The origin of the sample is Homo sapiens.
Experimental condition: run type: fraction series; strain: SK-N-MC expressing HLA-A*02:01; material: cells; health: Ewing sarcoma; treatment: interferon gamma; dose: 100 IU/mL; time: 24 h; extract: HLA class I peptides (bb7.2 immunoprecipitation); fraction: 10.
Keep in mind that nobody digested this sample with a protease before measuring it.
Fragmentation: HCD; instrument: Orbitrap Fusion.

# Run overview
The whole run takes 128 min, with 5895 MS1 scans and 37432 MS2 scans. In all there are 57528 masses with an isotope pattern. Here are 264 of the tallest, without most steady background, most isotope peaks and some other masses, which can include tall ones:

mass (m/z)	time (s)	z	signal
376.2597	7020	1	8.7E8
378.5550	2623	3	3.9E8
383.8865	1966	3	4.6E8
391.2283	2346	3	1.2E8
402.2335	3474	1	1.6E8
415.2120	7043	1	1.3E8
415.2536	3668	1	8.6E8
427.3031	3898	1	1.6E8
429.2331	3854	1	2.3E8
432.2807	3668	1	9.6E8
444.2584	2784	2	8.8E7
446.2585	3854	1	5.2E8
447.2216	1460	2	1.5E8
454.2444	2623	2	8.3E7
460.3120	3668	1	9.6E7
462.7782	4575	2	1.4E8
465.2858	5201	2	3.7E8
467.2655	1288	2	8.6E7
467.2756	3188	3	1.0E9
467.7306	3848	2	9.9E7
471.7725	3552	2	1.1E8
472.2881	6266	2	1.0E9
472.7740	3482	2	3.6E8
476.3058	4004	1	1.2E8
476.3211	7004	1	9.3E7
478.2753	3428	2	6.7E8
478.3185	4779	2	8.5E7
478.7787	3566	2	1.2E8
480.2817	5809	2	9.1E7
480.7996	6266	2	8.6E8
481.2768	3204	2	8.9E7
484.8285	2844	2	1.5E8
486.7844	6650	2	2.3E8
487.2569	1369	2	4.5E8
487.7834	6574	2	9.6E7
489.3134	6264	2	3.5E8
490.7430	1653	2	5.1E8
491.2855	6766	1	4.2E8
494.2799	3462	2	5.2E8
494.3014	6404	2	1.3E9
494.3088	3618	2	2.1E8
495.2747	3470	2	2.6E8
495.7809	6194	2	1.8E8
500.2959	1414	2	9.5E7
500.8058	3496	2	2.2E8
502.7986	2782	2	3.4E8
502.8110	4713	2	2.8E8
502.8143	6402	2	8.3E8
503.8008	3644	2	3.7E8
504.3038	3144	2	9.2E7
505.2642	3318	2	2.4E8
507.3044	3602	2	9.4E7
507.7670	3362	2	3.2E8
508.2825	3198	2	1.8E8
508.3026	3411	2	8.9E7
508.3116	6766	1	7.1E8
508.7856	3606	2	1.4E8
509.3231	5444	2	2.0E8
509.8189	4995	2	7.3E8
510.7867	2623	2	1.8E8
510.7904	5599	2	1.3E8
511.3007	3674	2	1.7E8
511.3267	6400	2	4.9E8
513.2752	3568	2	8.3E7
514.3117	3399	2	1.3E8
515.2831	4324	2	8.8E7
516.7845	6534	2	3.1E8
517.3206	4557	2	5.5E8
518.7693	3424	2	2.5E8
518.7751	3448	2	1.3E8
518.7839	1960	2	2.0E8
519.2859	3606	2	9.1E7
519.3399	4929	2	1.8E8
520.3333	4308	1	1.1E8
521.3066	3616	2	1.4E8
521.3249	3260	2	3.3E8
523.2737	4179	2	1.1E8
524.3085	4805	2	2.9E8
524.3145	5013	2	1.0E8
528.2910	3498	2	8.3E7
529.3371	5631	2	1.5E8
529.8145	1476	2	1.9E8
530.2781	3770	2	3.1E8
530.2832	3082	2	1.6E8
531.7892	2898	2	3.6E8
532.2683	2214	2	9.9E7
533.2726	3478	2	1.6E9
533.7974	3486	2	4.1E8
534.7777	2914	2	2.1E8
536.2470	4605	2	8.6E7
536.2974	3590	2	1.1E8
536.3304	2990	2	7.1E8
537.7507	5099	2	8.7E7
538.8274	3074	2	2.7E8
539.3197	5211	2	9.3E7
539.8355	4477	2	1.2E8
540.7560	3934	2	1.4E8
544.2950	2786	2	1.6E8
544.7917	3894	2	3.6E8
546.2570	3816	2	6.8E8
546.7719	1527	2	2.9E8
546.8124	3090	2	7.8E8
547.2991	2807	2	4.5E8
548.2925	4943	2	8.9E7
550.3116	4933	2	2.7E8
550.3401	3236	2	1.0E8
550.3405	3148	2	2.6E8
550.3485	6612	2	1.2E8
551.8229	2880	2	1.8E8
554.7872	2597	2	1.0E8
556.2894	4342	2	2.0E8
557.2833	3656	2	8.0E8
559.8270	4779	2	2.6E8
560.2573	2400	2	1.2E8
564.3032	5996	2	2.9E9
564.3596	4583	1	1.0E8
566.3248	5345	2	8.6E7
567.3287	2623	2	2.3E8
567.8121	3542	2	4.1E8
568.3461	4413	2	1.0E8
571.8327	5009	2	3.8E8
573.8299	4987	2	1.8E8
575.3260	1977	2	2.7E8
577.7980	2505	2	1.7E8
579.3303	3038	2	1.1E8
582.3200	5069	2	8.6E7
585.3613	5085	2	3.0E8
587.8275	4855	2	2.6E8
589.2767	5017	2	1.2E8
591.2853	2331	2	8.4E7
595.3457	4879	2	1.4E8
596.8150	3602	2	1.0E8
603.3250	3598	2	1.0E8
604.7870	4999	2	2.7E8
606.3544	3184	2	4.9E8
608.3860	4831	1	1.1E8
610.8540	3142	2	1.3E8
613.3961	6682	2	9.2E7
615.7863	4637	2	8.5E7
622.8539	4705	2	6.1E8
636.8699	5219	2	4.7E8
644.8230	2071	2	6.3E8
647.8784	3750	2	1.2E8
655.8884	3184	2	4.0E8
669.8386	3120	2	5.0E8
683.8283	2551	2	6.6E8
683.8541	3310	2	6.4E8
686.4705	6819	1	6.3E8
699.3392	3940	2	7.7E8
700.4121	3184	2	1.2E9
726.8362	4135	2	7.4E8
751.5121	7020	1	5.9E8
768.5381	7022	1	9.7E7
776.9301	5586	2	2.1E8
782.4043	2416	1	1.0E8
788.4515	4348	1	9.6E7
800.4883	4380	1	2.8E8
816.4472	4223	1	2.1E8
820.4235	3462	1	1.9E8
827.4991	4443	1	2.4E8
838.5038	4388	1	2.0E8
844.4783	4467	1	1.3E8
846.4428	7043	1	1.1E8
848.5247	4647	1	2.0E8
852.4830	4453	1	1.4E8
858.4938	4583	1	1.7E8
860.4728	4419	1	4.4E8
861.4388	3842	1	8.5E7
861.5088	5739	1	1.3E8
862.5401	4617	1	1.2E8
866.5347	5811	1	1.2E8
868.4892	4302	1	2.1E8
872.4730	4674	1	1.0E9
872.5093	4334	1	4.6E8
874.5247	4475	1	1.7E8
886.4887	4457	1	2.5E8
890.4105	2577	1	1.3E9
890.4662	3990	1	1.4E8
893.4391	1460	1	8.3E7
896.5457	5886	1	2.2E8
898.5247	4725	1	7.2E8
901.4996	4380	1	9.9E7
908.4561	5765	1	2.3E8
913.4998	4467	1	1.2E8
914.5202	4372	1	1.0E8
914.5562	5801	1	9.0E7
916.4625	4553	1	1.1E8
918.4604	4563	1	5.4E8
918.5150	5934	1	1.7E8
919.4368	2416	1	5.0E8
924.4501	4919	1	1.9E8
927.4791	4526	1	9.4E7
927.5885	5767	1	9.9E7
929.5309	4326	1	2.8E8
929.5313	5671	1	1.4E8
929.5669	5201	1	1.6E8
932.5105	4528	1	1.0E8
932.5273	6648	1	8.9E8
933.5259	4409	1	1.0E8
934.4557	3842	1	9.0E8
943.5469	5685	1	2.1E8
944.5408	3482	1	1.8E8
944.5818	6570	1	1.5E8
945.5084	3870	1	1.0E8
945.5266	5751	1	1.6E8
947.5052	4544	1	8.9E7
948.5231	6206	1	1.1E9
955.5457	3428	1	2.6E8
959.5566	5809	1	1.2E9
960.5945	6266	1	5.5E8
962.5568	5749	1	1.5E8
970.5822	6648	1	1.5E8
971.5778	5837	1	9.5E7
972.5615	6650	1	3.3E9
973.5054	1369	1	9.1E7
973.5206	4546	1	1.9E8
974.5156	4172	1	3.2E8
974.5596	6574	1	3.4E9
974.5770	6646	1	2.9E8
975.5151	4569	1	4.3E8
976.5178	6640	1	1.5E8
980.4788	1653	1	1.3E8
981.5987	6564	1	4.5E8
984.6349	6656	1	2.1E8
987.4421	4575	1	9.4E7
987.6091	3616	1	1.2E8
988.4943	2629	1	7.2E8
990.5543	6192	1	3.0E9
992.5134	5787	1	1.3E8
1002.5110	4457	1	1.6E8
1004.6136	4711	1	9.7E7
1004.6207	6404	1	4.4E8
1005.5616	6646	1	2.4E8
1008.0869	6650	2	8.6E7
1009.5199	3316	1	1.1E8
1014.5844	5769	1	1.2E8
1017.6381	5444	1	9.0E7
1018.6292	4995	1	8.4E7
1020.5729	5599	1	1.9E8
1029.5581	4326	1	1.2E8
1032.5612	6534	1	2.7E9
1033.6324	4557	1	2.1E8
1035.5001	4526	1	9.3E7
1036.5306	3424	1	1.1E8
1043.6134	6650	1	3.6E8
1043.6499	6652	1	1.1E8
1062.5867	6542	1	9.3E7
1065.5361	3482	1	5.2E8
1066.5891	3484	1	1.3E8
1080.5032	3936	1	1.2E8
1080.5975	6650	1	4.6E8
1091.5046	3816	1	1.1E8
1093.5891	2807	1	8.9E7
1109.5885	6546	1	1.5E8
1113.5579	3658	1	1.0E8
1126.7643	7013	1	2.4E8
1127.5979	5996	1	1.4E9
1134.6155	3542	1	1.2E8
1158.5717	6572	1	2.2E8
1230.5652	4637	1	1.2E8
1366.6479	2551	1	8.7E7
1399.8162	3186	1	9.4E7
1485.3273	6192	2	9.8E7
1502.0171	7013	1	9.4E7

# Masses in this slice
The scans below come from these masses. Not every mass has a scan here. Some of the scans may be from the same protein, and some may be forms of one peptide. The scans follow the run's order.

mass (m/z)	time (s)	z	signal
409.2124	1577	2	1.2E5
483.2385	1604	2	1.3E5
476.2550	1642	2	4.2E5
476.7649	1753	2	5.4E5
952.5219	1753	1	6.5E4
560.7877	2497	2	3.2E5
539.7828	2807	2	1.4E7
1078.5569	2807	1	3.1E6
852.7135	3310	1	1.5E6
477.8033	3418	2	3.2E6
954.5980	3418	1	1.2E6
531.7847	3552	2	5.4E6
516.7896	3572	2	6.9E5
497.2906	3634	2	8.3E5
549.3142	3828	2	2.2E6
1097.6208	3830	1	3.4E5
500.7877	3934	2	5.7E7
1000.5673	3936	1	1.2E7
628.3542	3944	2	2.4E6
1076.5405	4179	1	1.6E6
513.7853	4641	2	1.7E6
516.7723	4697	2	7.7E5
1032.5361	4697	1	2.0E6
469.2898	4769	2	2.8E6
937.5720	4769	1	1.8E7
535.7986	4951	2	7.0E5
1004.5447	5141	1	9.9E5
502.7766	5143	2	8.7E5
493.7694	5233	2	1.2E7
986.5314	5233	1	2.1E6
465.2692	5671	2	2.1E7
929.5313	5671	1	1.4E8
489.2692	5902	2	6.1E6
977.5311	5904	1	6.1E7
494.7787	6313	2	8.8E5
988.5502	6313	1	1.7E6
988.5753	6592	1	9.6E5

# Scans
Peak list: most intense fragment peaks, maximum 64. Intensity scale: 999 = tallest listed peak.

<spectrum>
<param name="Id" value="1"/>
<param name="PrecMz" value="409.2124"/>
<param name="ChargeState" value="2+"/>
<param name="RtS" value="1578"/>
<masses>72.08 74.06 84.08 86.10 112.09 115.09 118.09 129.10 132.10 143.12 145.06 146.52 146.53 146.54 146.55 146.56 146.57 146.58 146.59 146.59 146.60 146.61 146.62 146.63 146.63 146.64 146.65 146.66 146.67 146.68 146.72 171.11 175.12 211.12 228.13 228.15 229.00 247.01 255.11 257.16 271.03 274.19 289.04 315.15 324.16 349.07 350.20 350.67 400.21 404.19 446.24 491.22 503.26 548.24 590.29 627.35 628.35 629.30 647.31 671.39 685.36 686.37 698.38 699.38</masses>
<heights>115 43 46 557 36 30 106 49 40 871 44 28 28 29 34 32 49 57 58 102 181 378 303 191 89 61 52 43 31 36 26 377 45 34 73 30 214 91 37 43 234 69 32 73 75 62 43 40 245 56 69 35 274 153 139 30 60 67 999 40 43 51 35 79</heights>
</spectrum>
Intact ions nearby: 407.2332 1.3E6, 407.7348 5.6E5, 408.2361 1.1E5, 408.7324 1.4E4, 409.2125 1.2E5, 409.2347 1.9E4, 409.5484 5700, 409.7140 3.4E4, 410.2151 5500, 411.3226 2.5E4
Sequence: GLGSGGDRV
Estimated confidence: very high
Source protein: Dystrophia myotonica WD repeat-containing protein (DMWD, Q09019)
What each peak is: 72.08 imm. V, 86.10 imm. L/I, 112.09 imm. R-17, 118.09 y1, 143.12 a2, 145.06 internal GS, 171.11 b2, 228.13 b3, 257.16 y2-17, 274.19 y2, 315.15 y7-18(2+), 324.16 y7(2+), 350.67 b8(2+), 400.21 precursor-18(2+), 446.24 y4, 503.26 y5, 590.29 y6, 629.30 y7-18, 647.31 y7

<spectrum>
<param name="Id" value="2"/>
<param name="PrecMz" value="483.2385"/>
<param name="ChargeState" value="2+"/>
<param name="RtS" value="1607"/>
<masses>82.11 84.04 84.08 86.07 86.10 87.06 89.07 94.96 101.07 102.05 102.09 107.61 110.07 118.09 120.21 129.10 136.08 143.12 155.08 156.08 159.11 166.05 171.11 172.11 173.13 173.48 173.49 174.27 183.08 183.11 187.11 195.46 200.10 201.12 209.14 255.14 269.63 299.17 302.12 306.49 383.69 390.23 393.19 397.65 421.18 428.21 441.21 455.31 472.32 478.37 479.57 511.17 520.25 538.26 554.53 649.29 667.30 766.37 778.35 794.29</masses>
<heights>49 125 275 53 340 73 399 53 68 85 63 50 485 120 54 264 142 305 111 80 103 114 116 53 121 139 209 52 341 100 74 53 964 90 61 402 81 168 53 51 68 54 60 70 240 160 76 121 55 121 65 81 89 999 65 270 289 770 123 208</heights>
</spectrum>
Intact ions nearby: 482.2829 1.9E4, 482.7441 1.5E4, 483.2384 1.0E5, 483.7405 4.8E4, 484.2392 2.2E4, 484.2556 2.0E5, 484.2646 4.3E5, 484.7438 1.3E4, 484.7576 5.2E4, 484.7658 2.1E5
Sequence: AQVEPGEHV
Estimated confidence: very high
Source protein: Receptor-type tyrosine-protein phosphatase S (PTPRS, Q13332)
What each peak is: 84.04 imm. E-18, 101.07 imm. Q, 102.05 imm. E, 110.07 imm. H, 118.09 y1, 155.08 internal PG, 172.11 a2, 183.08 b2-17, 200.10 b2, 255.14 y2, 269.63 y5(2+), 299.17 b3, 383.69 y7(2+), 421.18 internal PGEH, 428.21 b4, 441.21 y4, 520.25 y5-18, 538.26 y5, 649.29 y6-18, 667.30 y6, 766.37 y7

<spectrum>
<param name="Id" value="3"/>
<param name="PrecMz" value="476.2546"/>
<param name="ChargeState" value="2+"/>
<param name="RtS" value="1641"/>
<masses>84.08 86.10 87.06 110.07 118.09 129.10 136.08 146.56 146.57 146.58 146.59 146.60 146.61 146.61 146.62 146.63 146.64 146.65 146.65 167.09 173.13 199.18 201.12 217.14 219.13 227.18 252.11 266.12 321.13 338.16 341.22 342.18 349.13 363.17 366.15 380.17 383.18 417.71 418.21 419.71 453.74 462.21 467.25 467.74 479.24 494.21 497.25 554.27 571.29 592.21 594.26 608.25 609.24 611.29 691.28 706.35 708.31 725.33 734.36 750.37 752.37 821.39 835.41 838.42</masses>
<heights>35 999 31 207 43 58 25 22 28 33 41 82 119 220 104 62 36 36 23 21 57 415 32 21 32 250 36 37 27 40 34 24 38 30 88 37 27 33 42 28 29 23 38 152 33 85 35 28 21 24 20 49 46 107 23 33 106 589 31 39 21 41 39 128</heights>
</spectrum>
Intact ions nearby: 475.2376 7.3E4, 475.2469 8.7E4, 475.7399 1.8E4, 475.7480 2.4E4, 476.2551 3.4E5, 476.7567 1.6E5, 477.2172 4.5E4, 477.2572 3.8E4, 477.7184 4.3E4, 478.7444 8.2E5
Sequence: ILNGGHQNV
Estimated confidence: very high
Source protein: Ankyrin repeat domain-containing protein 10 (ANKRD10, Q9NXR5)
What each peak is: 86.10 imm. L/I, 87.06 imm. N, 110.07 imm. H, 118.09 y1, 199.18 a2, 227.18 b2, 252.11 internal GGH, 266.12 internal HQ, 341.22 b3, 342.18 y3-18, 363.17 y7(2+), 366.15 internal NGGH, 380.17 internal HQN, 417.71 b8(2+), 419.71 y8(2+), 467.25 precursor-18(2+), 467.74 precursor-17(2+), 479.24 y4-18, 497.25 y4, 554.27 y5, 594.26 y6-17, 611.29 y6, 708.31 y7-17, 725.33 y7, 821.39 y8-17, 838.42 y8

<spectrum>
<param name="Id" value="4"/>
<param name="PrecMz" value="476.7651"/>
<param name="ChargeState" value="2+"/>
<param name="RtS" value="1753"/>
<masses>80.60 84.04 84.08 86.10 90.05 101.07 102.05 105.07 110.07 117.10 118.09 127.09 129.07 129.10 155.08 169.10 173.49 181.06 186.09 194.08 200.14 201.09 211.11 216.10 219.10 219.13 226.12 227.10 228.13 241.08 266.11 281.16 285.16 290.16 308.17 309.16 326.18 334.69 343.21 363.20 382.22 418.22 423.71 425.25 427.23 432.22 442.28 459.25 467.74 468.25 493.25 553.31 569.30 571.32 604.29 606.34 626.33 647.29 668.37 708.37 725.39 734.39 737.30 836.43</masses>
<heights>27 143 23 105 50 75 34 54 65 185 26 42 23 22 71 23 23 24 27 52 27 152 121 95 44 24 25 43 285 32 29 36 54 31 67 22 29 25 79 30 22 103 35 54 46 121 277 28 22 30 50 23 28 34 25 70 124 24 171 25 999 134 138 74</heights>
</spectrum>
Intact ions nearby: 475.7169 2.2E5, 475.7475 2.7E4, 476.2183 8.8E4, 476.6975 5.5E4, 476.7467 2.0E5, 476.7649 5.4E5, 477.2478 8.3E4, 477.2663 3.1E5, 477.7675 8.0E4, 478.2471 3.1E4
Sequence: VQGPEPARV
Estimated confidence: very high
Source protein: Putative divalent cation/proton antiporter TMEM165 (TMEM165, Q9HC07)
What each peak is: 84.04 imm. E-18, 101.07 imm. Q, 102.05 imm. E, 118.09 y1, 127.09 internal GP-28, 155.08 internal GP, 169.10 internal PA, 186.09 internal QG, 200.14 a2, 211.11 b2-17, 227.10 internal PE, 228.13 b2, 285.16 b3, 334.69 y6(2+), 363.20 y7(2+), 418.22 b8(2+), 425.25 y4-17, 427.23 y8(2+), 442.28 y4, 468.25 precursor-17(2+), 553.31 y5-18, 571.32 y5, 668.37 y6, 708.37 y7-17, 725.39 y7, 836.43 y8-17

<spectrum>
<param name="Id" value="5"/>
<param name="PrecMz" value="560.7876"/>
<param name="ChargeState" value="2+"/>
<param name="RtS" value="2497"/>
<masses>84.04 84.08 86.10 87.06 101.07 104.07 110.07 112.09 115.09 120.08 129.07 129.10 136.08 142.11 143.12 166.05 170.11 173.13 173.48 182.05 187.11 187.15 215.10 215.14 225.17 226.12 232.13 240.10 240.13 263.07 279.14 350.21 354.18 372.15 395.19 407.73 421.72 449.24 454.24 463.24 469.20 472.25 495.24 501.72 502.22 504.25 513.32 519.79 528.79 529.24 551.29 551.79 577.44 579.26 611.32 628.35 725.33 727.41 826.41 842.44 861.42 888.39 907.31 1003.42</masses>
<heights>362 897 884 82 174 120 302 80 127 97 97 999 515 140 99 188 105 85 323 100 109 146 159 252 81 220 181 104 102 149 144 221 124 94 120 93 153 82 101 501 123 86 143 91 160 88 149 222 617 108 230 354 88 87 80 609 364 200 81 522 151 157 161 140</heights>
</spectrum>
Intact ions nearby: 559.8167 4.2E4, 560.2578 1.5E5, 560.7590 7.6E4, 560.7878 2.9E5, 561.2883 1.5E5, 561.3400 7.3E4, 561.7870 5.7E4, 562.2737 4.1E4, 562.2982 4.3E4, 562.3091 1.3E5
Sequence: RLKDDVDM(ox)L
Estimated confidence: very high
Source protein: Disks large homolog 5 (DLG5, Q8TDM6)
What each peak is: 84.08 imm. K-17, 86.10 imm. L/I, 112.09 imm. R-17, 215.14 y2-64, 279.14 y2, 421.72 b7(2+), 495.24 b8(2+), 513.32 b4, 528.79 precursor-64(2+), 611.32 b5-17, 628.35 b5, 727.41 b6, 842.44 b7
Probably mixed in: QQDPQQYNV, charge 2, m/z 560.26; its peaks: 232.13 y2, 372.15 b3, 395.19 y3, 469.20 b4, 725.33 b6, 888.39 b7

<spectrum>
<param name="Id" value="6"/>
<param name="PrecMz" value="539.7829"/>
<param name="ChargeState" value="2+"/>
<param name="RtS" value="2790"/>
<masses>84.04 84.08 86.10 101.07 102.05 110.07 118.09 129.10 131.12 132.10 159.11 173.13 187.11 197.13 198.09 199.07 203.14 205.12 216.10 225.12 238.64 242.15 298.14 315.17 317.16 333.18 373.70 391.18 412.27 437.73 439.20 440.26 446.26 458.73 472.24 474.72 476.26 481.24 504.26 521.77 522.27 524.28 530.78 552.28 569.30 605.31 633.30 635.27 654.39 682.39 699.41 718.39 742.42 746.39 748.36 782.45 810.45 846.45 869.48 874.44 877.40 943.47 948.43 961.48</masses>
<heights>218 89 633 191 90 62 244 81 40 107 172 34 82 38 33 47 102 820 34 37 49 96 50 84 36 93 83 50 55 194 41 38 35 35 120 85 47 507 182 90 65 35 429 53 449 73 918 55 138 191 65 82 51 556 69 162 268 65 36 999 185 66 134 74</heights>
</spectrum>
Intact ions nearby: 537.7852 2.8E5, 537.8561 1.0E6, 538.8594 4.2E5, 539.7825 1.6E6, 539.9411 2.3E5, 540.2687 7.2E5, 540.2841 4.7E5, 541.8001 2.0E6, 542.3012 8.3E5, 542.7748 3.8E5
Sequence: RM(ox)SIELQSV
Estimated confidence: very high
Source protein: Spindle assembly abnormal protein 6 homolog (SASS6, Q6UVJ0)
What each peak is: 84.04 imm. E-18, 86.10 imm. L/I, 101.07 imm. Q, 102.05 imm. E, 118.09 y1, 187.11 y2-18, 198.09 internal QS-18, 205.12 y2, 216.10 internal QS, 242.15 internal LQ, 315.17 y3-18, 317.16 b5(2+), 333.18 y3, 373.70 b6(2+), 391.18 b3, 437.73 b7(2+), 440.26 b4-64, 446.26 y4, 472.24 b8-18(2+), 476.26 a4, 481.24 b8(2+), 504.26 b4, 530.78 precursor-18(2+), 569.30 b5-64, 605.31 a5, 633.30 b5, 682.39 b6-64, 718.39 a6, 746.39 b6, 810.45 b7-64, 846.45 a7, 874.44 b7, 943.47 b8-18, 961.48 b8
Probably mixed in: KM(ox)TEELEAL, charge 2, m/z 540.27; its peaks: 132.10 y1, 203.14 y2, 635.27 b5, 748.36 b6, 877.40 b7, 948.43 b8

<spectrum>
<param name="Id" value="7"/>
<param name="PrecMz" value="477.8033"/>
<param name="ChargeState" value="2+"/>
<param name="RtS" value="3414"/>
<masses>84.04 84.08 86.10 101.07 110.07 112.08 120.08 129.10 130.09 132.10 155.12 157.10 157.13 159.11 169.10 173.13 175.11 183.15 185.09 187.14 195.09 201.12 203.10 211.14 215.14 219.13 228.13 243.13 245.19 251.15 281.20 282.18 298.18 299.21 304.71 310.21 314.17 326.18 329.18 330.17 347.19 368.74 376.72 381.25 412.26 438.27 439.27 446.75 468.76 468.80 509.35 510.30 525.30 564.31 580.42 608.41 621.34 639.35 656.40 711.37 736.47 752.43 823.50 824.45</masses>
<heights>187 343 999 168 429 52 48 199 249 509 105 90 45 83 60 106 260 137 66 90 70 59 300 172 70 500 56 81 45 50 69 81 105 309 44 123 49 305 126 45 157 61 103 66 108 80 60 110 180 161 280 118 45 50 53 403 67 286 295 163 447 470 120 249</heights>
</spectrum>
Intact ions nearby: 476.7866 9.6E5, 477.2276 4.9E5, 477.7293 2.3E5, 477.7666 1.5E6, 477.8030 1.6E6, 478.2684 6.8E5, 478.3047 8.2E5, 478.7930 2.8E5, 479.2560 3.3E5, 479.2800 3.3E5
Sequence: KVAPLVQSL
Estimated confidence: very high
Source protein: Acyl-CoA (8-3)-desaturase (FADS1, O60427)
What each peak is: 84.04 imm. Q-17, 84.08 imm. K-17, 86.10 imm. L/I, 101.07 imm. Q, 132.10 y1, 169.10 internal AP, 201.12 y2-18, 211.14 b2-17, 219.13 y2, 228.13 internal VQ, 281.20 b3-18, 282.18 b3-17, 299.21 b3, 304.71 b6(2+), 310.21 internal PLV, 329.18 y3-18, 330.17 y3-17, 347.19 y3, 368.74 b7(2+), 381.25 internal VAPL, 412.26 b8(2+), 438.27 internal PLVQ, 468.80 precursor-18(2+), 509.35 b5, 525.30 internal PLVQS, 580.42 a6, 608.41 b6, 656.40 y6, 736.47 b7, 823.50 b8
Probably mixed in: TTIEAIHGL, charge 2, m/z 477.77; its peaks: 203.10 b2, 326.18 y3, 439.27 y4, 510.30 y5, 639.35 y6, 752.43 y7

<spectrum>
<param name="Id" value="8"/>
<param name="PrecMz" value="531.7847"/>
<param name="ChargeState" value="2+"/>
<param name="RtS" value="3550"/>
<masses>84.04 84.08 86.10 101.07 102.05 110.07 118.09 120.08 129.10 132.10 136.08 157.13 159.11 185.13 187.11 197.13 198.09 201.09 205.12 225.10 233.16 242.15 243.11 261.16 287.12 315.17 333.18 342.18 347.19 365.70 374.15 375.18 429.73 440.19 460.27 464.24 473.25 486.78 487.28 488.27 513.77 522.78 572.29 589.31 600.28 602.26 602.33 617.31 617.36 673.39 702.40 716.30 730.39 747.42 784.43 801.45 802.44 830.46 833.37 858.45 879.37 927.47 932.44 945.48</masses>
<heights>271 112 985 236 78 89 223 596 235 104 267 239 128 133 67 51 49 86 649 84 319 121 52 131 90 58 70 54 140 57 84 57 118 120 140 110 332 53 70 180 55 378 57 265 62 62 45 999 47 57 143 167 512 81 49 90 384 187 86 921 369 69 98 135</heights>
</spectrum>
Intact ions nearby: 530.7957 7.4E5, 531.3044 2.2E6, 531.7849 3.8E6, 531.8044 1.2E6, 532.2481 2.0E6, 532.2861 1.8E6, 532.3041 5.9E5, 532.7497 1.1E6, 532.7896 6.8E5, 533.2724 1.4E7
Relative to scan 6, this peptide measures about 16.00 Da lighter. Shared peaks include scan 6's y1, y2 and y3. Shifted by that mass, divided by the ion's charge: that scan's b3 to 375.18, b4 to 488.27, b5 to 617.31, b6 to 730.39, b6(2+) to 365.70.
Sequence: RMSIELQSV
Estimated confidence: very high
Source protein: Spindle assembly abnormal protein 6 homolog (SASS6, Q6UVJ0)
What each peak is: 84.04 imm. E-18, 86.10 imm. L/I, 101.07 imm. Q, 102.05 imm. E, 118.09 y1, 187.11 y2-18, 205.12 y2, 242.15 internal LQ, 315.17 y3-18, 333.18 y3, 365.70 b6(2+), 375.18 b3, 429.73 b7(2+), 460.27 a4, 464.24 b8-18(2+), 473.25 b8(2+), 488.27 b4, 522.78 precursor-18(2+), 589.31 a5, 600.28 b5-17, 617.31 b5, 702.40 a6, 730.39 b6, 830.46 a7, 858.45 b7, 927.47 b8-18, 945.48 b8
Probably mixed in: ALYNDISHM, charge 2, m/z 532.25; its peaks: 185.13 b2, 287.12 y2, 374.15 y3, 602.26 y5, 716.30 y6, 879.37 y7

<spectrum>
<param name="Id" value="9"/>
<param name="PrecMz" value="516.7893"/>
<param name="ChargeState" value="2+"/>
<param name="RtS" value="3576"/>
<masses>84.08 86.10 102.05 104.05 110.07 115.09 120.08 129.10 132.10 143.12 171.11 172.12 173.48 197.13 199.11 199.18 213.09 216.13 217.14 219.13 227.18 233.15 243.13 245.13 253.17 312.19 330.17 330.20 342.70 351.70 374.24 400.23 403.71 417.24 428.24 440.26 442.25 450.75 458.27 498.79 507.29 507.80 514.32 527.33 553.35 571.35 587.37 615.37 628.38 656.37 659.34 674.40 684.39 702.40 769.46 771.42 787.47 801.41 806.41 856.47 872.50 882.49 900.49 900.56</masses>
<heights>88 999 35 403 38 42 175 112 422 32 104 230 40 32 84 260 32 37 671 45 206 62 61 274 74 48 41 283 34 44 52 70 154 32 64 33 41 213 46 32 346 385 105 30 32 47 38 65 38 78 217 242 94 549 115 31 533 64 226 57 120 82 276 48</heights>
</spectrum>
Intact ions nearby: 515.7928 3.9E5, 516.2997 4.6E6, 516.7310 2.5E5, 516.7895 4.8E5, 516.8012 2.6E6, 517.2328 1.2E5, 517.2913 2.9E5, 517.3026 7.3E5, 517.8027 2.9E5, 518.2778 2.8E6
Sequence: LIFPDSKNV
Estimated confidence: moderate
Source protein: Transcription factor 20 (TCF20, Q9UGU0), if the peptide is right
What each peak is: 84.08 imm. K-17, 86.10 imm. L/I, 120.08 imm. F, 199.18 a2, 227.18 b2, 330.17 y6(2+), 374.24 b3, 403.71 y7(2+), 659.34 y6, 806.41 y7

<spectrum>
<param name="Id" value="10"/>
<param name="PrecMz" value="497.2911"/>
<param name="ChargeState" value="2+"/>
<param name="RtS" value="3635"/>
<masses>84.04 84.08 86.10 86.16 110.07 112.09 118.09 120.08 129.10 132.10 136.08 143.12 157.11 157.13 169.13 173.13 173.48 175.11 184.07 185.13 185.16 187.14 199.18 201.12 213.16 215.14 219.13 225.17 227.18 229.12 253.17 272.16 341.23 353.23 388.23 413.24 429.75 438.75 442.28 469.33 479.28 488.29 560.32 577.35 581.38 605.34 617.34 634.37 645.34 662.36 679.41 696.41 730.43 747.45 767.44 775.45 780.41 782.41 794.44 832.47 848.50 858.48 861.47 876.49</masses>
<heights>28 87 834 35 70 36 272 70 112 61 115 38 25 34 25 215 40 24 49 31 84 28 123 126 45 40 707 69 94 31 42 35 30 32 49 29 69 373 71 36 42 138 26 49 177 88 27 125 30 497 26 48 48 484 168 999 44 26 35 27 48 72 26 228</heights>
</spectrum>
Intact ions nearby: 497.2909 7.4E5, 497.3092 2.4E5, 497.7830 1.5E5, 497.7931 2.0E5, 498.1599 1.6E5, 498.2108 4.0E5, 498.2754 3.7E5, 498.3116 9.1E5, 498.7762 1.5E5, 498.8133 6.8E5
Sequence: RLATYGITV
Estimated confidence: very high
Source protein: U5 small nuclear ribonucleoprotein 200 kDa helicase (SNRNP200, O75643)
What each peak is: 86.10 imm. L/I, 112.09 imm. R-17, 118.09 y1, 136.08 imm. Y, 157.13 internal LA-28, 185.13 internal LA, 187.14 internal IT-28, 201.12 y2-18, 215.14 internal IT, 219.13 y2, 253.17 b2-17, 272.16 internal GIT, 341.23 b3, 388.23 b7(2+), 429.75 b8-18(2+), 438.75 b8(2+), 442.28 b4, 488.29 precursor-18(2+), 577.35 a5, 605.34 b5, 634.37 a6, 645.34 b6-17, 662.36 b6, 747.45 a7, 775.45 b7, 848.50 a8, 858.48 b8-18, 876.49 b8

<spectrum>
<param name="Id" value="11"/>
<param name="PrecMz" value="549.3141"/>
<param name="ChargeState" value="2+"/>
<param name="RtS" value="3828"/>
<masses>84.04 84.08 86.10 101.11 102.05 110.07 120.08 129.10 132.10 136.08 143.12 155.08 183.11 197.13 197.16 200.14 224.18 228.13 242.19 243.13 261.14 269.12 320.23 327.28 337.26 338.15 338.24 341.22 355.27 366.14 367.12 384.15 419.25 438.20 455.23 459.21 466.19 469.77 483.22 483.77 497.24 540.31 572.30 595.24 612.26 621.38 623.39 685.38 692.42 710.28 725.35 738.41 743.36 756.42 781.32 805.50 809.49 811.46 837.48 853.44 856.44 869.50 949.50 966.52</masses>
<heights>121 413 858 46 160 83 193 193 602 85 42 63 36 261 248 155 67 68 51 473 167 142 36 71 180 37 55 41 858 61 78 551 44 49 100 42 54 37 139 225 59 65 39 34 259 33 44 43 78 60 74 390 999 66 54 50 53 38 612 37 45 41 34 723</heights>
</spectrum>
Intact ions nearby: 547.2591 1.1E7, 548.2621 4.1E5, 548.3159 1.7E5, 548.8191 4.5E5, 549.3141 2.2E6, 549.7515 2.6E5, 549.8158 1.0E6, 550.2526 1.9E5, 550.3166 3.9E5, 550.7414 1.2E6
Sequence: KLLPGNDVEI
Estimated confidence: very high
Source protein: Spindle assembly abnormal protein 6 homolog (SASS6, Q6UVJ0)
What each peak is: 84.04 imm. E-18, 84.08 imm. K-17, 86.10 imm. L/I, 101.11 a1, 102.05 imm. E, 132.10 y1, 155.08 internal PG, 224.18 b2-18, 242.19 b2, 243.13 y2-18, 261.14 y2, 269.12 internal PGN, 327.28 a3, 337.26 b3-18, 338.24 b3-17, 355.27 b3, 384.15 internal PGND, 419.25 b8(2+), 483.22 internal PGNDV, 483.77 b9(2+), 540.31 precursor-18(2+), 612.26 internal PGNDVE, 623.39 b6, 725.35 y7-18, 738.41 b7, 743.36 y7, 809.49 a8, 837.48 b8, 856.44 y8, 949.50 b9-17, 966.52 b9

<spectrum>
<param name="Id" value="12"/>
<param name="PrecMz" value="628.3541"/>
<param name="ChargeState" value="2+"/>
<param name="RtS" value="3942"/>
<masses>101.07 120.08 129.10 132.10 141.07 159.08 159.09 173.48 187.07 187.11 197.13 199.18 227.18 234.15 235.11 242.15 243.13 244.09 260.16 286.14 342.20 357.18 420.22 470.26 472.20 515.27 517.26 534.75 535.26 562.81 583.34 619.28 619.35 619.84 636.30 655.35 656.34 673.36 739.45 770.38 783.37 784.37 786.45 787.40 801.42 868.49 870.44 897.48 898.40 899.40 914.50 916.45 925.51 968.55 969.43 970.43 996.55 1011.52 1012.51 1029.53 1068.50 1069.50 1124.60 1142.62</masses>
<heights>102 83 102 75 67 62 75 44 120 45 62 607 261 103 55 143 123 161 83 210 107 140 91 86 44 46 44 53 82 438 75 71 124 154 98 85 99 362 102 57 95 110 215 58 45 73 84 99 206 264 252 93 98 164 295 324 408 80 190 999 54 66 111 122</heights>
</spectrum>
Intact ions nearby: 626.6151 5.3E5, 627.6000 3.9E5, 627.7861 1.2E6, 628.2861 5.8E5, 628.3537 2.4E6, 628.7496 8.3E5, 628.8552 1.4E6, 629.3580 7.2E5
Sequence: LLDQIREGAQL
Estimated confidence: very high
Source protein: Actin nucleation-promoting factor WASL (WASL, O00401)
What each peak is: 101.07 imm. Q, 132.10 y1, 159.08 internal EG-28, 187.07 internal EG, 199.18 a2, 227.18 b2, 242.15 y2-18, 243.13 y2-17, 244.09 internal DQ, 260.16 y2, 342.20 b3, 357.18 internal LDQ, 470.26 b4, 515.27 y9(2+), 517.26 y5, 562.81 b10(2+), 583.34 b5, 619.35 precursor-18(2+), 619.84 precursor-17(2+), 655.35 y6-18, 656.34 y6-17, 673.36 y6, 739.45 b6, 786.45 y7, 868.49 b7, 897.48 y8-17, 914.50 y8, 925.51 b8, 968.55 a9, 996.55 b9, 1011.52 y9-18, 1012.51 y9-17, 1029.53 y9, 1124.60 b10, 1142.62 y10

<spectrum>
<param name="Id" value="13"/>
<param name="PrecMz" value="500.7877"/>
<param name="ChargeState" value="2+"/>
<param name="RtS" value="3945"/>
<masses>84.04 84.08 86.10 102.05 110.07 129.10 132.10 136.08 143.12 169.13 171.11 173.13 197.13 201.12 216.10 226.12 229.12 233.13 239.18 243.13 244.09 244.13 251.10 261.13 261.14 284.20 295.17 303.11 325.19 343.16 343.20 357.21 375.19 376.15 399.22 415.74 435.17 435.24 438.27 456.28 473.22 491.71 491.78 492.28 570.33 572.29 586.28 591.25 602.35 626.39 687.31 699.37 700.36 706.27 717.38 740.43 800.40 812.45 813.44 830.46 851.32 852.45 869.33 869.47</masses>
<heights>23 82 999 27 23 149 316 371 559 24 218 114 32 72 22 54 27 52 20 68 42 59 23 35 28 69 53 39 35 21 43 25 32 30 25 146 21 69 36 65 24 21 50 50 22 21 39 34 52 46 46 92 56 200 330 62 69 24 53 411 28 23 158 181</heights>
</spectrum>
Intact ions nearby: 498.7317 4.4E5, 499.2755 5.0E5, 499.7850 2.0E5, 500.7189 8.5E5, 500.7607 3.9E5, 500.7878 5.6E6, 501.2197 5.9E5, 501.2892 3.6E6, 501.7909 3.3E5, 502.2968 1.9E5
Sequence: GLIDKVNEL
Estimated confidence: very high
Source protein: Signal recognition particle subunit SRP54 (SRP54, P61011)
What each peak is: 84.04 imm. E-18, 84.08 imm. K-17, 86.10 imm. L/I, 102.05 imm. E, 132.10 y1, 143.12 a2, 171.11 b2, 201.12 internal ID-28, 216.10 internal NE-28, 229.12 internal ID, 243.13 y2-18, 244.09 internal NE, 244.13 internal DK, 261.14 y2, 284.20 b3, 343.16 internal VNE, 343.20 internal DKV, 357.21 internal IDK, 375.19 y3, 399.22 b4, 415.74 y7(2+), 435.24 b8(2+), 456.28 internal IDKV, 491.78 precursor-18(2+), 492.28 precursor-17(2+), 602.35 y5, 626.39 b6, 699.37 y6-18, 700.36 y6-17, 717.38 y6, 740.43 b7, 812.45 y7-18, 813.44 y7-17, 830.46 y7, 852.45 b8-17, 869.47 b8

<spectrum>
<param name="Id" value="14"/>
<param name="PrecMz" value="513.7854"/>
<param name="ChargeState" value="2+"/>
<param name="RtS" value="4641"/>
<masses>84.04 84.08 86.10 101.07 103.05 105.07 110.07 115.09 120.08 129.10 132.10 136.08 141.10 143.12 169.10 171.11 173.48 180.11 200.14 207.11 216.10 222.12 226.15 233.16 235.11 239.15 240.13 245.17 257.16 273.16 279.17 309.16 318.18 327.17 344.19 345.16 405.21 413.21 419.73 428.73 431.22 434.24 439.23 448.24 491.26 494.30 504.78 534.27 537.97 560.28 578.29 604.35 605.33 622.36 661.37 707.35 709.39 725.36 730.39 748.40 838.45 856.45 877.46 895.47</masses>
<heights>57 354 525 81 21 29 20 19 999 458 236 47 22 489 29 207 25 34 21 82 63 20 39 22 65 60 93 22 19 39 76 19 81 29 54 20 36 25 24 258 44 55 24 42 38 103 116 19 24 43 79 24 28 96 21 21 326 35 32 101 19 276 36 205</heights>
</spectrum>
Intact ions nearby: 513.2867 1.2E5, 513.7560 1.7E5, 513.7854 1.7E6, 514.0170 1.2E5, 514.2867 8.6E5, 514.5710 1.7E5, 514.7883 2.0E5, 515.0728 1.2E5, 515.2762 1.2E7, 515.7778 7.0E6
Sequence: GLFSQKSFL
Estimated confidence: very high
Source protein: DNA topoisomerase 2-binding protein 1 (TOPBP1, Q92547)
What each peak is: 84.04 imm. Q-17, 84.08 imm. K-17, 86.10 imm. L/I, 101.07 imm. Q, 120.08 imm. F, 132.10 y1, 143.12 a2, 171.11 b2, 207.11 internal FS-28, 216.10 internal SQ, 235.11 internal FS, 257.16 internal QK, 279.17 y2, 318.18 b3, 344.19 internal SQK, 405.21 b4, 419.73 y7-18(2+), 428.73 y7(2+), 431.22 internal SQKS, 439.23 b8-18(2+), 448.24 b8(2+), 491.26 internal FSQK, 494.30 y4, 504.78 precursor-18(2+), 604.35 y5-18, 605.33 y5-17, 622.36 y5, 661.37 b6, 709.39 y6, 730.39 b7-18, 748.40 b7, 838.45 y7-18, 856.45 y7, 877.46 b8-18, 895.47 b8

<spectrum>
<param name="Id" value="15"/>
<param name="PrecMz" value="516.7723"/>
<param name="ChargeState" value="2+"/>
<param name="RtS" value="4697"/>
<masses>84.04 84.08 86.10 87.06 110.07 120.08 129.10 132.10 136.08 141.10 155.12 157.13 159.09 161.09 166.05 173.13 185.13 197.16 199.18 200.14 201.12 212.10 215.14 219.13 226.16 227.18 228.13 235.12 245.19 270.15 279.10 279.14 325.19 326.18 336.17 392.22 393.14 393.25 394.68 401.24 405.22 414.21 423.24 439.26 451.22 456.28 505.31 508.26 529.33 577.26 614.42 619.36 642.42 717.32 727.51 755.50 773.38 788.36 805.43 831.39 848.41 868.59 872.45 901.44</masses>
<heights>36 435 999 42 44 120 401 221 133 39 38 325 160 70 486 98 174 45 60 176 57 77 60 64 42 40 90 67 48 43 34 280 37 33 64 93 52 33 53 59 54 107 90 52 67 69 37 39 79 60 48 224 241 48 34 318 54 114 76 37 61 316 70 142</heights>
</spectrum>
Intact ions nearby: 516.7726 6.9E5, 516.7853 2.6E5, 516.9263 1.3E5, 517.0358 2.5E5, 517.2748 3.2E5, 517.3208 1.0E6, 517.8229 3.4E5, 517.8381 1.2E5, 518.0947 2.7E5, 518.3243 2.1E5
Sequence: AIYDNPNLI
Estimated confidence: high
Source protein: mRNA-decapping enzyme 1B (DCP1B, Q8IZD4)
What each peak is: 86.10 imm. L/I, 87.06 imm. N, 132.10 y1, 136.08 imm. Y, 157.13 a2, 185.13 b2, 227.18 y2-18, 245.19 y2, 325.19 internal PNL, 393.14 internal YDN, 439.26 y4-17, 456.28 y4, 508.26 precursor-17(2+), 577.26 b5, 788.36 b7, 831.39 y7-17, 848.41 y7, 901.44 b8
Probably mixed in: KLSSLIILM(ox), charge 2, m/z 517.32; its peaks: 166.05 y1, 279.14 y2, 392.22 y3, 505.31 y4, 529.33 b5, 642.42 b6, 755.50 b7, 868.59 b8

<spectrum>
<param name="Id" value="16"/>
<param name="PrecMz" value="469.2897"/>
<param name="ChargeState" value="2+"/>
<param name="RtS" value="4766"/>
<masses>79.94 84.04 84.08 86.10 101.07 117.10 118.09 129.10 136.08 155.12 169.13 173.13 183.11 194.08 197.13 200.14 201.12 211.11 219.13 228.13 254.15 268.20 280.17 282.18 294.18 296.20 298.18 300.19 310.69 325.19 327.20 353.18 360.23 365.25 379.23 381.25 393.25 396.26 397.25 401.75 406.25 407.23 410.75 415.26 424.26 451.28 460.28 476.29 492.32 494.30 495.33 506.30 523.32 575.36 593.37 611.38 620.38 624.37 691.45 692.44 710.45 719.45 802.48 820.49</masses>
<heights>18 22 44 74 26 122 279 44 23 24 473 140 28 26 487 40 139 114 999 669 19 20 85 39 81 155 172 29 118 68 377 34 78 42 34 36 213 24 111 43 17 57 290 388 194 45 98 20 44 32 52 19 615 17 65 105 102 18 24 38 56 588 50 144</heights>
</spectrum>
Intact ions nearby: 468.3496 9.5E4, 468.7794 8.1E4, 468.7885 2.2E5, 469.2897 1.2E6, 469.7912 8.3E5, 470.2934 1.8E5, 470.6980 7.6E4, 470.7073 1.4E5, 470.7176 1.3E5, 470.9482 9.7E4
Sequence: VQVPVPVTV
Estimated confidence: very high
Source protein: Transcriptional repressor CTCF (CTCF, P49711)
What each peak is: 84.04 imm. Q-17, 101.07 imm. Q, 118.09 y1, 169.13 internal VP-28, 197.13 internal VP, 200.14 a2, 201.12 y2-18, 211.11 b2-17, 219.13 y2, 228.13 b2, 280.17 internal PVT-18, 294.18 internal PVP, 296.20 internal VPV, 298.18 internal PVT, 300.19 y3-18, 325.19 internal QVP, 327.20 b3, 393.25 internal VPVP, 396.26 a4, 397.25 y4-18, 406.25 b4-18, 407.23 b4-17, 415.26 y4, 424.26 b4, 460.28 precursor-18(2+), 494.30 internal PVPVT, 495.33 a5, 506.30 b5-17, 523.32 b5, 593.37 y6-18, 611.38 y6, 620.38 b6, 691.45 a7, 692.44 y7-18, 710.45 y7, 719.45 b7, 802.48 b8-18, 820.49 b8

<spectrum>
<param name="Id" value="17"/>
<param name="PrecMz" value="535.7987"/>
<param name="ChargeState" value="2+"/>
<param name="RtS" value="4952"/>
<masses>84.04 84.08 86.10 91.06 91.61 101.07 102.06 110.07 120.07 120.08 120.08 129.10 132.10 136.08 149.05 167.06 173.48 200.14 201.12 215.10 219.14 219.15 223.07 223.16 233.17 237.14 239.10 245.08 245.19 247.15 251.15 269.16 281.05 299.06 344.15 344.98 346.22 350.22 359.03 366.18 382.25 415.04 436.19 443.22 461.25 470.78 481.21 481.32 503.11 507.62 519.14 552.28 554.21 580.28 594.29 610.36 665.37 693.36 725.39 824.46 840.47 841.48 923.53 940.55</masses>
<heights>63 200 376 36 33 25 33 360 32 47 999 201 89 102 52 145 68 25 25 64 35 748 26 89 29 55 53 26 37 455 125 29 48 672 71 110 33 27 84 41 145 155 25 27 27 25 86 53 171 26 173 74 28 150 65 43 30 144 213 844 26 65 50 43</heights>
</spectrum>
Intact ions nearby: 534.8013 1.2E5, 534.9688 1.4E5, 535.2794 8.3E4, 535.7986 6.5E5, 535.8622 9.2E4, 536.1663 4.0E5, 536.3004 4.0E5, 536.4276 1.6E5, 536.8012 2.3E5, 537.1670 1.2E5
Sequence: FVVDEVHLI
Estimated confidence: very high
Source protein: U5 small nuclear ribonucleoprotein 200 kDa helicase (SNRNP200, O75643)
What each peak is: 84.04 imm. E-18, 86.10 imm. L/I, 102.06 imm. E, 110.07 imm. H, 120.08 imm. F, 132.10 y1, 215.10 internal VD, 219.15 a2, 223.16 internal HL-28, 237.14 internal VH, 245.08 internal DE, 245.19 y2, 247.15 b2, 251.15 internal HL, 344.15 internal VDE, 346.22 b3, 350.22 internal VHL, 366.18 internal EVH, 382.25 y3, 443.22 internal VVDE, 461.25 b4, 481.21 internal DEVH, 481.32 y4, 610.36 y5, 725.39 y6, 824.46 y7, 923.53 y8

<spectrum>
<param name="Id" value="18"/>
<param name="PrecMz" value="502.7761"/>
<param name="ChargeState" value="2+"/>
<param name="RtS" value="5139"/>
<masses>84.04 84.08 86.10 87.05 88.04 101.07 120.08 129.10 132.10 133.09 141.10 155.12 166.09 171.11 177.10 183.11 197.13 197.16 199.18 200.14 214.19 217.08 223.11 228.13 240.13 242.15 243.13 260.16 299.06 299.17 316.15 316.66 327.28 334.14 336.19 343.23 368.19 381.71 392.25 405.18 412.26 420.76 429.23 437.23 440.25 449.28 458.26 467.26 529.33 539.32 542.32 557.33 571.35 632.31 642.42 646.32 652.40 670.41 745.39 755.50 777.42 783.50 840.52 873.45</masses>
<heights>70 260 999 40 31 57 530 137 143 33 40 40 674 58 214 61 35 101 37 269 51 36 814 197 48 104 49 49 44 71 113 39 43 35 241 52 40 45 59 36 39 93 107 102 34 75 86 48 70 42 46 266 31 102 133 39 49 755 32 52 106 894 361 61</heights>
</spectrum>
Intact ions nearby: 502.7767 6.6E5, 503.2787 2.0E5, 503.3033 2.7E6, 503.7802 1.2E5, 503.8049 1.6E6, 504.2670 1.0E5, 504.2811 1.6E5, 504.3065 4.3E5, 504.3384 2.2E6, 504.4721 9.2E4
Sequence: NLASVM(ox)LQL
Estimated confidence: very high
Source protein: ATP-dependent RNA helicase DHX33 (DHX33, Q9H6R0)
What each peak is: 84.04 imm. Q-17, 86.10 imm. L/I, 87.05 a1, 101.07 imm. Q, 132.10 y1, 200.14 a2, 228.13 b2, 242.15 y2-18, 243.13 y2-17, 260.16 y2, 299.17 b3, 334.14 internal SVM(ox), 368.19 b4-18, 405.18 internal ASVM(ox), 467.26 b5-18, 632.31 b6, 745.39 b7, 777.42 y7, 873.45 b8
Probably mixed in: KITDVIIGF, charge 2, m/z 503.30; its peaks: 166.09 y1, 223.11 y2, 336.19 y3, 343.23 b3, 449.28 y4, 458.26 b4, 557.33 b5, 670.41 b6, 783.50 b7, 840.52 b8

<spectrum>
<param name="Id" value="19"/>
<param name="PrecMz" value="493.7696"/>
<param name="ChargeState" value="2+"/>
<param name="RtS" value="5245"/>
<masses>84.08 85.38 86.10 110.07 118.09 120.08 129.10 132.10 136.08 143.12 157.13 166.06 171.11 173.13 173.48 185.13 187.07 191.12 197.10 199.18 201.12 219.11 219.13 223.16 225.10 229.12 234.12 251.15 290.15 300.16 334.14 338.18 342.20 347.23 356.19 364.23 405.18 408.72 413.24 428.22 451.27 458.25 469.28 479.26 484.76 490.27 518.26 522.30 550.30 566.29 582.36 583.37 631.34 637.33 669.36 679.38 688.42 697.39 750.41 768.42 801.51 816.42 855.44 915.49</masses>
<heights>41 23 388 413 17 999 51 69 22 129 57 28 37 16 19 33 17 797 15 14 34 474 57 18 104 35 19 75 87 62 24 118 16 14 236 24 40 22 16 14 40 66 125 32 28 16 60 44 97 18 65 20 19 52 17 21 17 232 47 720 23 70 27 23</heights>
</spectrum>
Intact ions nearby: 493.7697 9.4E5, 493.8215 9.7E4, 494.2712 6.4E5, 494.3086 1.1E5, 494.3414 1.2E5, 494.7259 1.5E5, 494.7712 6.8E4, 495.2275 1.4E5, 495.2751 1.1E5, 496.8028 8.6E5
Sequence: AFADIIHSL
Estimated confidence: very high
Source protein: Acyl-CoA (8-3)-desaturase (FADS1, O60427)
What each peak is: 86.10 imm. L/I, 110.07 imm. H, 120.08 imm. F, 132.10 y1, 187.07 internal AD, 191.12 a2, 197.10 internal HS-28, 201.12 y2-18, 219.11 b2, 219.13 y2, 223.16 internal IH-28, 225.10 internal HS, 229.12 internal DI, 251.15 internal IH, 290.15 b3, 300.16 internal ADI, 334.14 internal FAD, 338.18 y3-18, 342.20 internal DII, 356.19 y3, 364.23 internal IIH, 405.18 b4, 413.24 internal ADII, 428.22 b8(2+), 451.27 y4-18, 458.25 y8(2+), 469.28 y4, 479.26 internal DIIH, 484.76 precursor-18(2+), 490.27 a5, 518.26 b5, 582.36 y5, 631.34 b6, 679.38 y6-18, 697.39 y6, 750.41 y7-18, 768.42 y7, 855.44 b8, 915.49 y8

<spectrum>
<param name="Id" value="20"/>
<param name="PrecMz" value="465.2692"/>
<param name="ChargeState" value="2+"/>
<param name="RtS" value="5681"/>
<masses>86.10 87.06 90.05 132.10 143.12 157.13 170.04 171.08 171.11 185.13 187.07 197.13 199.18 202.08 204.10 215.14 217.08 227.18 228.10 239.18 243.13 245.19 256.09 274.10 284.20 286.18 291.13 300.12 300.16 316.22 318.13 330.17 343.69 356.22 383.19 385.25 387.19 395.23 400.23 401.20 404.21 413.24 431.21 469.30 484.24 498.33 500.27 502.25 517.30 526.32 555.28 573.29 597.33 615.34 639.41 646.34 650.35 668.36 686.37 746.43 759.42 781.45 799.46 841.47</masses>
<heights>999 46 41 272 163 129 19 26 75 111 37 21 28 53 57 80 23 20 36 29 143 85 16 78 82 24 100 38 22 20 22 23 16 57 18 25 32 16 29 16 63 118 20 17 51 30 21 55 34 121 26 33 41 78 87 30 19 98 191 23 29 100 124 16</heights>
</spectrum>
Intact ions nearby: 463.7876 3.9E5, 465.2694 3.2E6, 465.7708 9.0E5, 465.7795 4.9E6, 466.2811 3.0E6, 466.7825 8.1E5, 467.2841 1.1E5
Sequence: GLIEIISNA
Estimated confidence: very high
Source protein: U5 small nuclear ribonucleoprotein 200 kDa helicase (SNRNP200, O75643)
What each peak is: 86.10 imm. L/I, 87.06 imm. N, 90.05 y1, 143.12 a2, 171.11 b2, 187.07 y2-17, 199.18 internal LI-28, 202.08 internal SN, 204.10 y2, 215.14 internal IE-28, 227.18 internal LI, 243.13 internal IE, 274.10 y3-17, 284.20 b3, 291.13 y3, 356.22 internal LIE, 385.25 a4, 387.19 y4-17, 395.23 b4-18, 404.21 y4, 413.24 b4, 469.30 internal LIEI, 498.33 a5, 500.27 y5-17, 517.30 y5, 526.32 b5, 639.41 b6, 646.34 y6, 759.42 y7

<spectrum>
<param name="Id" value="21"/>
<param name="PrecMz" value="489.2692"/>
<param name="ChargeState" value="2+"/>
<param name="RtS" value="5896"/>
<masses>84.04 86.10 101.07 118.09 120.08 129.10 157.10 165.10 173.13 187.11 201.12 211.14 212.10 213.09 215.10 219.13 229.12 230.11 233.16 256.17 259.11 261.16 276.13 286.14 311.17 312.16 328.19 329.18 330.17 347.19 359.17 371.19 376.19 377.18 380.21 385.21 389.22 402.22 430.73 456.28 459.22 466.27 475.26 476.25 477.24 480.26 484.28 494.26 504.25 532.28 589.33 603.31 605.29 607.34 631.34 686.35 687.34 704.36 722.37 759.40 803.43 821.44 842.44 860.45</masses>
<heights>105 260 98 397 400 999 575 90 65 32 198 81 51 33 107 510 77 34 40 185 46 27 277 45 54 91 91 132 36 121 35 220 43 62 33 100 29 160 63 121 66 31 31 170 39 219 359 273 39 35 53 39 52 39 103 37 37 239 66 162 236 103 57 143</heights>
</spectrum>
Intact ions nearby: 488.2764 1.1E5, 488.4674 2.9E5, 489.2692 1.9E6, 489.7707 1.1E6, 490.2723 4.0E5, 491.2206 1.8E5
Sequence: GVVDIFQTV
Estimated confidence: very high
Source protein: Receptor-type tyrosine-protein phosphatase S (PTPRS, Q13332) (or a close relative)
What each peak is: 84.04 imm. Q-17, 86.10 imm. L/I, 101.07 imm. Q, 118.09 y1, 120.08 imm. F, 129.10 a2, 157.10 b2, 187.11 internal VD-28, 201.12 y2-18, 212.10 internal QT-18, 215.10 internal VD, 219.13 y2, 229.12 internal DI, 230.11 internal QT, 233.16 internal IF-28, 256.17 b3, 261.16 internal IF, 276.13 internal FQ, 328.19 internal VDI, 329.18 y3-18, 330.17 y3-17, 347.19 y3, 359.17 internal FQT-18, 371.19 b4, 376.19 internal DIF, 377.18 internal FQT, 389.22 internal IFQ, 456.28 a5, 466.27 b5-18, 475.26 internal VDIF, 476.25 y4-18, 477.24 y4-17, 480.26 precursor-18(2+), 484.28 b5, 494.26 y4, 504.25 internal DIFQ, 589.33 y5-18, 607.34 y5, 631.34 b6, 704.36 y6-18, 722.37 y6, 759.40 b7, 803.43 y7-18, 821.44 y7, 842.44 b8-18, 860.45 b8

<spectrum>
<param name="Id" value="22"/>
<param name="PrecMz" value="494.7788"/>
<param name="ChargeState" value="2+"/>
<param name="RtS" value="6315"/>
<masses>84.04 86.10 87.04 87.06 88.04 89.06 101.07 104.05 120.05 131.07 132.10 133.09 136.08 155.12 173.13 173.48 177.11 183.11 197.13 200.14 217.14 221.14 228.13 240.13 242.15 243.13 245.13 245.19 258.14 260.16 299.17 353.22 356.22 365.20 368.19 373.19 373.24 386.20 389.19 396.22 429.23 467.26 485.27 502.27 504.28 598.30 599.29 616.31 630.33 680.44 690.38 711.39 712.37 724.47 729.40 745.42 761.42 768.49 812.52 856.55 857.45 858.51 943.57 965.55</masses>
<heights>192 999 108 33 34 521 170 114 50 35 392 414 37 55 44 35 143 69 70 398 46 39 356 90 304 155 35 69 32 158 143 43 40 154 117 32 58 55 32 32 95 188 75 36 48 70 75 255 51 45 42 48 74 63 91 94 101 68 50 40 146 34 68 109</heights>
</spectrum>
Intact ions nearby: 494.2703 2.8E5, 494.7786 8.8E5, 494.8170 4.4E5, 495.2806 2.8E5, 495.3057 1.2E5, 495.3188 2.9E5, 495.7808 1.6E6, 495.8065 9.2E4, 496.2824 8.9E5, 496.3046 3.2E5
Compared with scan 18, this peptide measures about 15.99 Da lighter. Shared peaks include scan 18's b2, b3, y1 and y2. Moved by the same mass: that scan's b6 to 616.31, b7 to 729.40, b8 to 857.45, y7 to 761.42.
Sequence: NLASVMLQL
Estimated confidence: very high
Source protein: ATP-dependent RNA helicase DHX33 (DHX33, Q9H6R0)
What each peak is: 84.04 imm. Q-17, 86.10 imm. L/I, 87.06 a1, 101.07 imm. Q, 104.05 imm. M, 132.10 y1, 200.14 a2, 217.14 internal ML-28, 228.13 b2, 240.13 internal ASV-18, 242.15 y2-18, 243.13 y2-17, 245.13 internal ML, 258.14 internal ASV, 260.16 y2, 299.17 b3, 356.22 y3-17, 368.19 b4-18, 373.19 internal MLQ, 373.24 y3, 386.20 b4, 389.19 internal ASVM, 467.26 b5-18, 485.27 b5, 504.28 y4, 598.30 b6-18, 599.29 b6-17, 616.31 b6, 690.38 y6, 711.39 b7-18, 712.37 b7-17, 729.40 b7, 761.42 y7, 857.45 b8

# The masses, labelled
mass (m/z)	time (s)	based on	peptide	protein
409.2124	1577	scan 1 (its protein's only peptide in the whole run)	GLGSGGDRV	DMWD (rests on one peptide)
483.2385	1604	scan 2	AQVEPGEHV	PTPRS
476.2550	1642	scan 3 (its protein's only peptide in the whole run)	ILNGGHQNV	ANKRD10 (rests on one peptide)
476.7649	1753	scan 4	VQGPEPARV	TMEM165
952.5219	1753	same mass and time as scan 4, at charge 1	VQGPEPARV	TMEM165
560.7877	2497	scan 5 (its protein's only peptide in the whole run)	RLKDDVDM(ox)L	DLG5 (rests on one peptide)
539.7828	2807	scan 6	RM(ox)SIELQSV	SASS6
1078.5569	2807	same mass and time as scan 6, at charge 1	RM(ox)SIELQSV	SASS6
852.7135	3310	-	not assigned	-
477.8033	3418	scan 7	KVAPLVQSL	FADS1
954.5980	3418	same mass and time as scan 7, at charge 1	KVAPLVQSL	FADS1
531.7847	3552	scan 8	RMSIELQSV	SASS6
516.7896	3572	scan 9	LIFPDSKNV (uncertain)	TCF20, if the peptide is right
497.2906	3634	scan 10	RLATYGITV	SNRNP200
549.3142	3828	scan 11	KLLPGNDVEI	SASS6
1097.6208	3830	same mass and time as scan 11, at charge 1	KLLPGNDVEI	SASS6
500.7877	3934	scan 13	GLIDKVNEL	SRP54
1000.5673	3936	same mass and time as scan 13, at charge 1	GLIDKVNEL	SRP54
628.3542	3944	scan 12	LLDQIREGAQL	WASL
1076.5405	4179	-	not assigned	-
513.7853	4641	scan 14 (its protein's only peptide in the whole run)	GLFSQKSFL	TOPBP1 (rests on one peptide)
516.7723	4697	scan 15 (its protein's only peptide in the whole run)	AIYDNPNLI	DCP1B (rests on one peptide)
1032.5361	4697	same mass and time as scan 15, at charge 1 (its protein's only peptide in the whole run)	AIYDNPNLI	DCP1B (rests on one peptide)
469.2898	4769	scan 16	VQVPVPVTV	CTCF
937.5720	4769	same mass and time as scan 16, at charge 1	VQVPVPVTV	CTCF
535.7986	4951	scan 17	FVVDEVHLI	SNRNP200
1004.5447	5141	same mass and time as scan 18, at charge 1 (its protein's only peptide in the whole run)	NLASVM(ox)LQL	DHX33 (rests on one peptide)
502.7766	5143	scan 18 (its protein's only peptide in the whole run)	NLASVM(ox)LQL	DHX33 (rests on one peptide)
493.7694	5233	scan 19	AFADIIHSL	FADS1
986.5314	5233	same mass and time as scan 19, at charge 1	AFADIIHSL	FADS1
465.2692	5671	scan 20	GLIEIISNA	SNRNP200
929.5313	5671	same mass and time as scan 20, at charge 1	GLIEIISNA	SNRNP200
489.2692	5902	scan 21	GVVDIFQTV	PTPRS (or a close relative)
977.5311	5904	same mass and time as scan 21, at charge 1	GVVDIFQTV	PTPRS (or a close relative)
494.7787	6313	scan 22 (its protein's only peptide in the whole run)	NLASVMLQL	DHX33 (rests on one peptide)
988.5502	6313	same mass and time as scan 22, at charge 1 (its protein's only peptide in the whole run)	NLASVMLQL	DHX33 (rests on one peptide)
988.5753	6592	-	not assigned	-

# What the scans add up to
- Scans 2 and 21: 2 peptides of Receptor-type tyrosine-protein phosphatase S (PTPRS, Q13332). These scans cover residues 1669-1677 and 1904-1912 of its 1948 residues. 1 of the peptides could also come from a close relative.
- Scans 6, 8 and 11: 2 peptides of Spindle assembly abnormal protein 6 homolog (SASS6, Q6UVJ0). These scans cover residues 27-35 and 140-149 of its 657 residues.
- Scans 7 and 19: 2 peptides of Acyl-CoA (8-3)-desaturase (FADS1, O60427). These scans cover residues 398-406 and 422-430 of its 444 residues.
- Scans 10, 17 and 20: 3 peptides of U5 small nuclear ribonucleoprotein 200 kDa helicase (SNRNP200, O75643). These scans cover residues 558-566, 1451-1459 and 1844-1852 of its 2136 residues.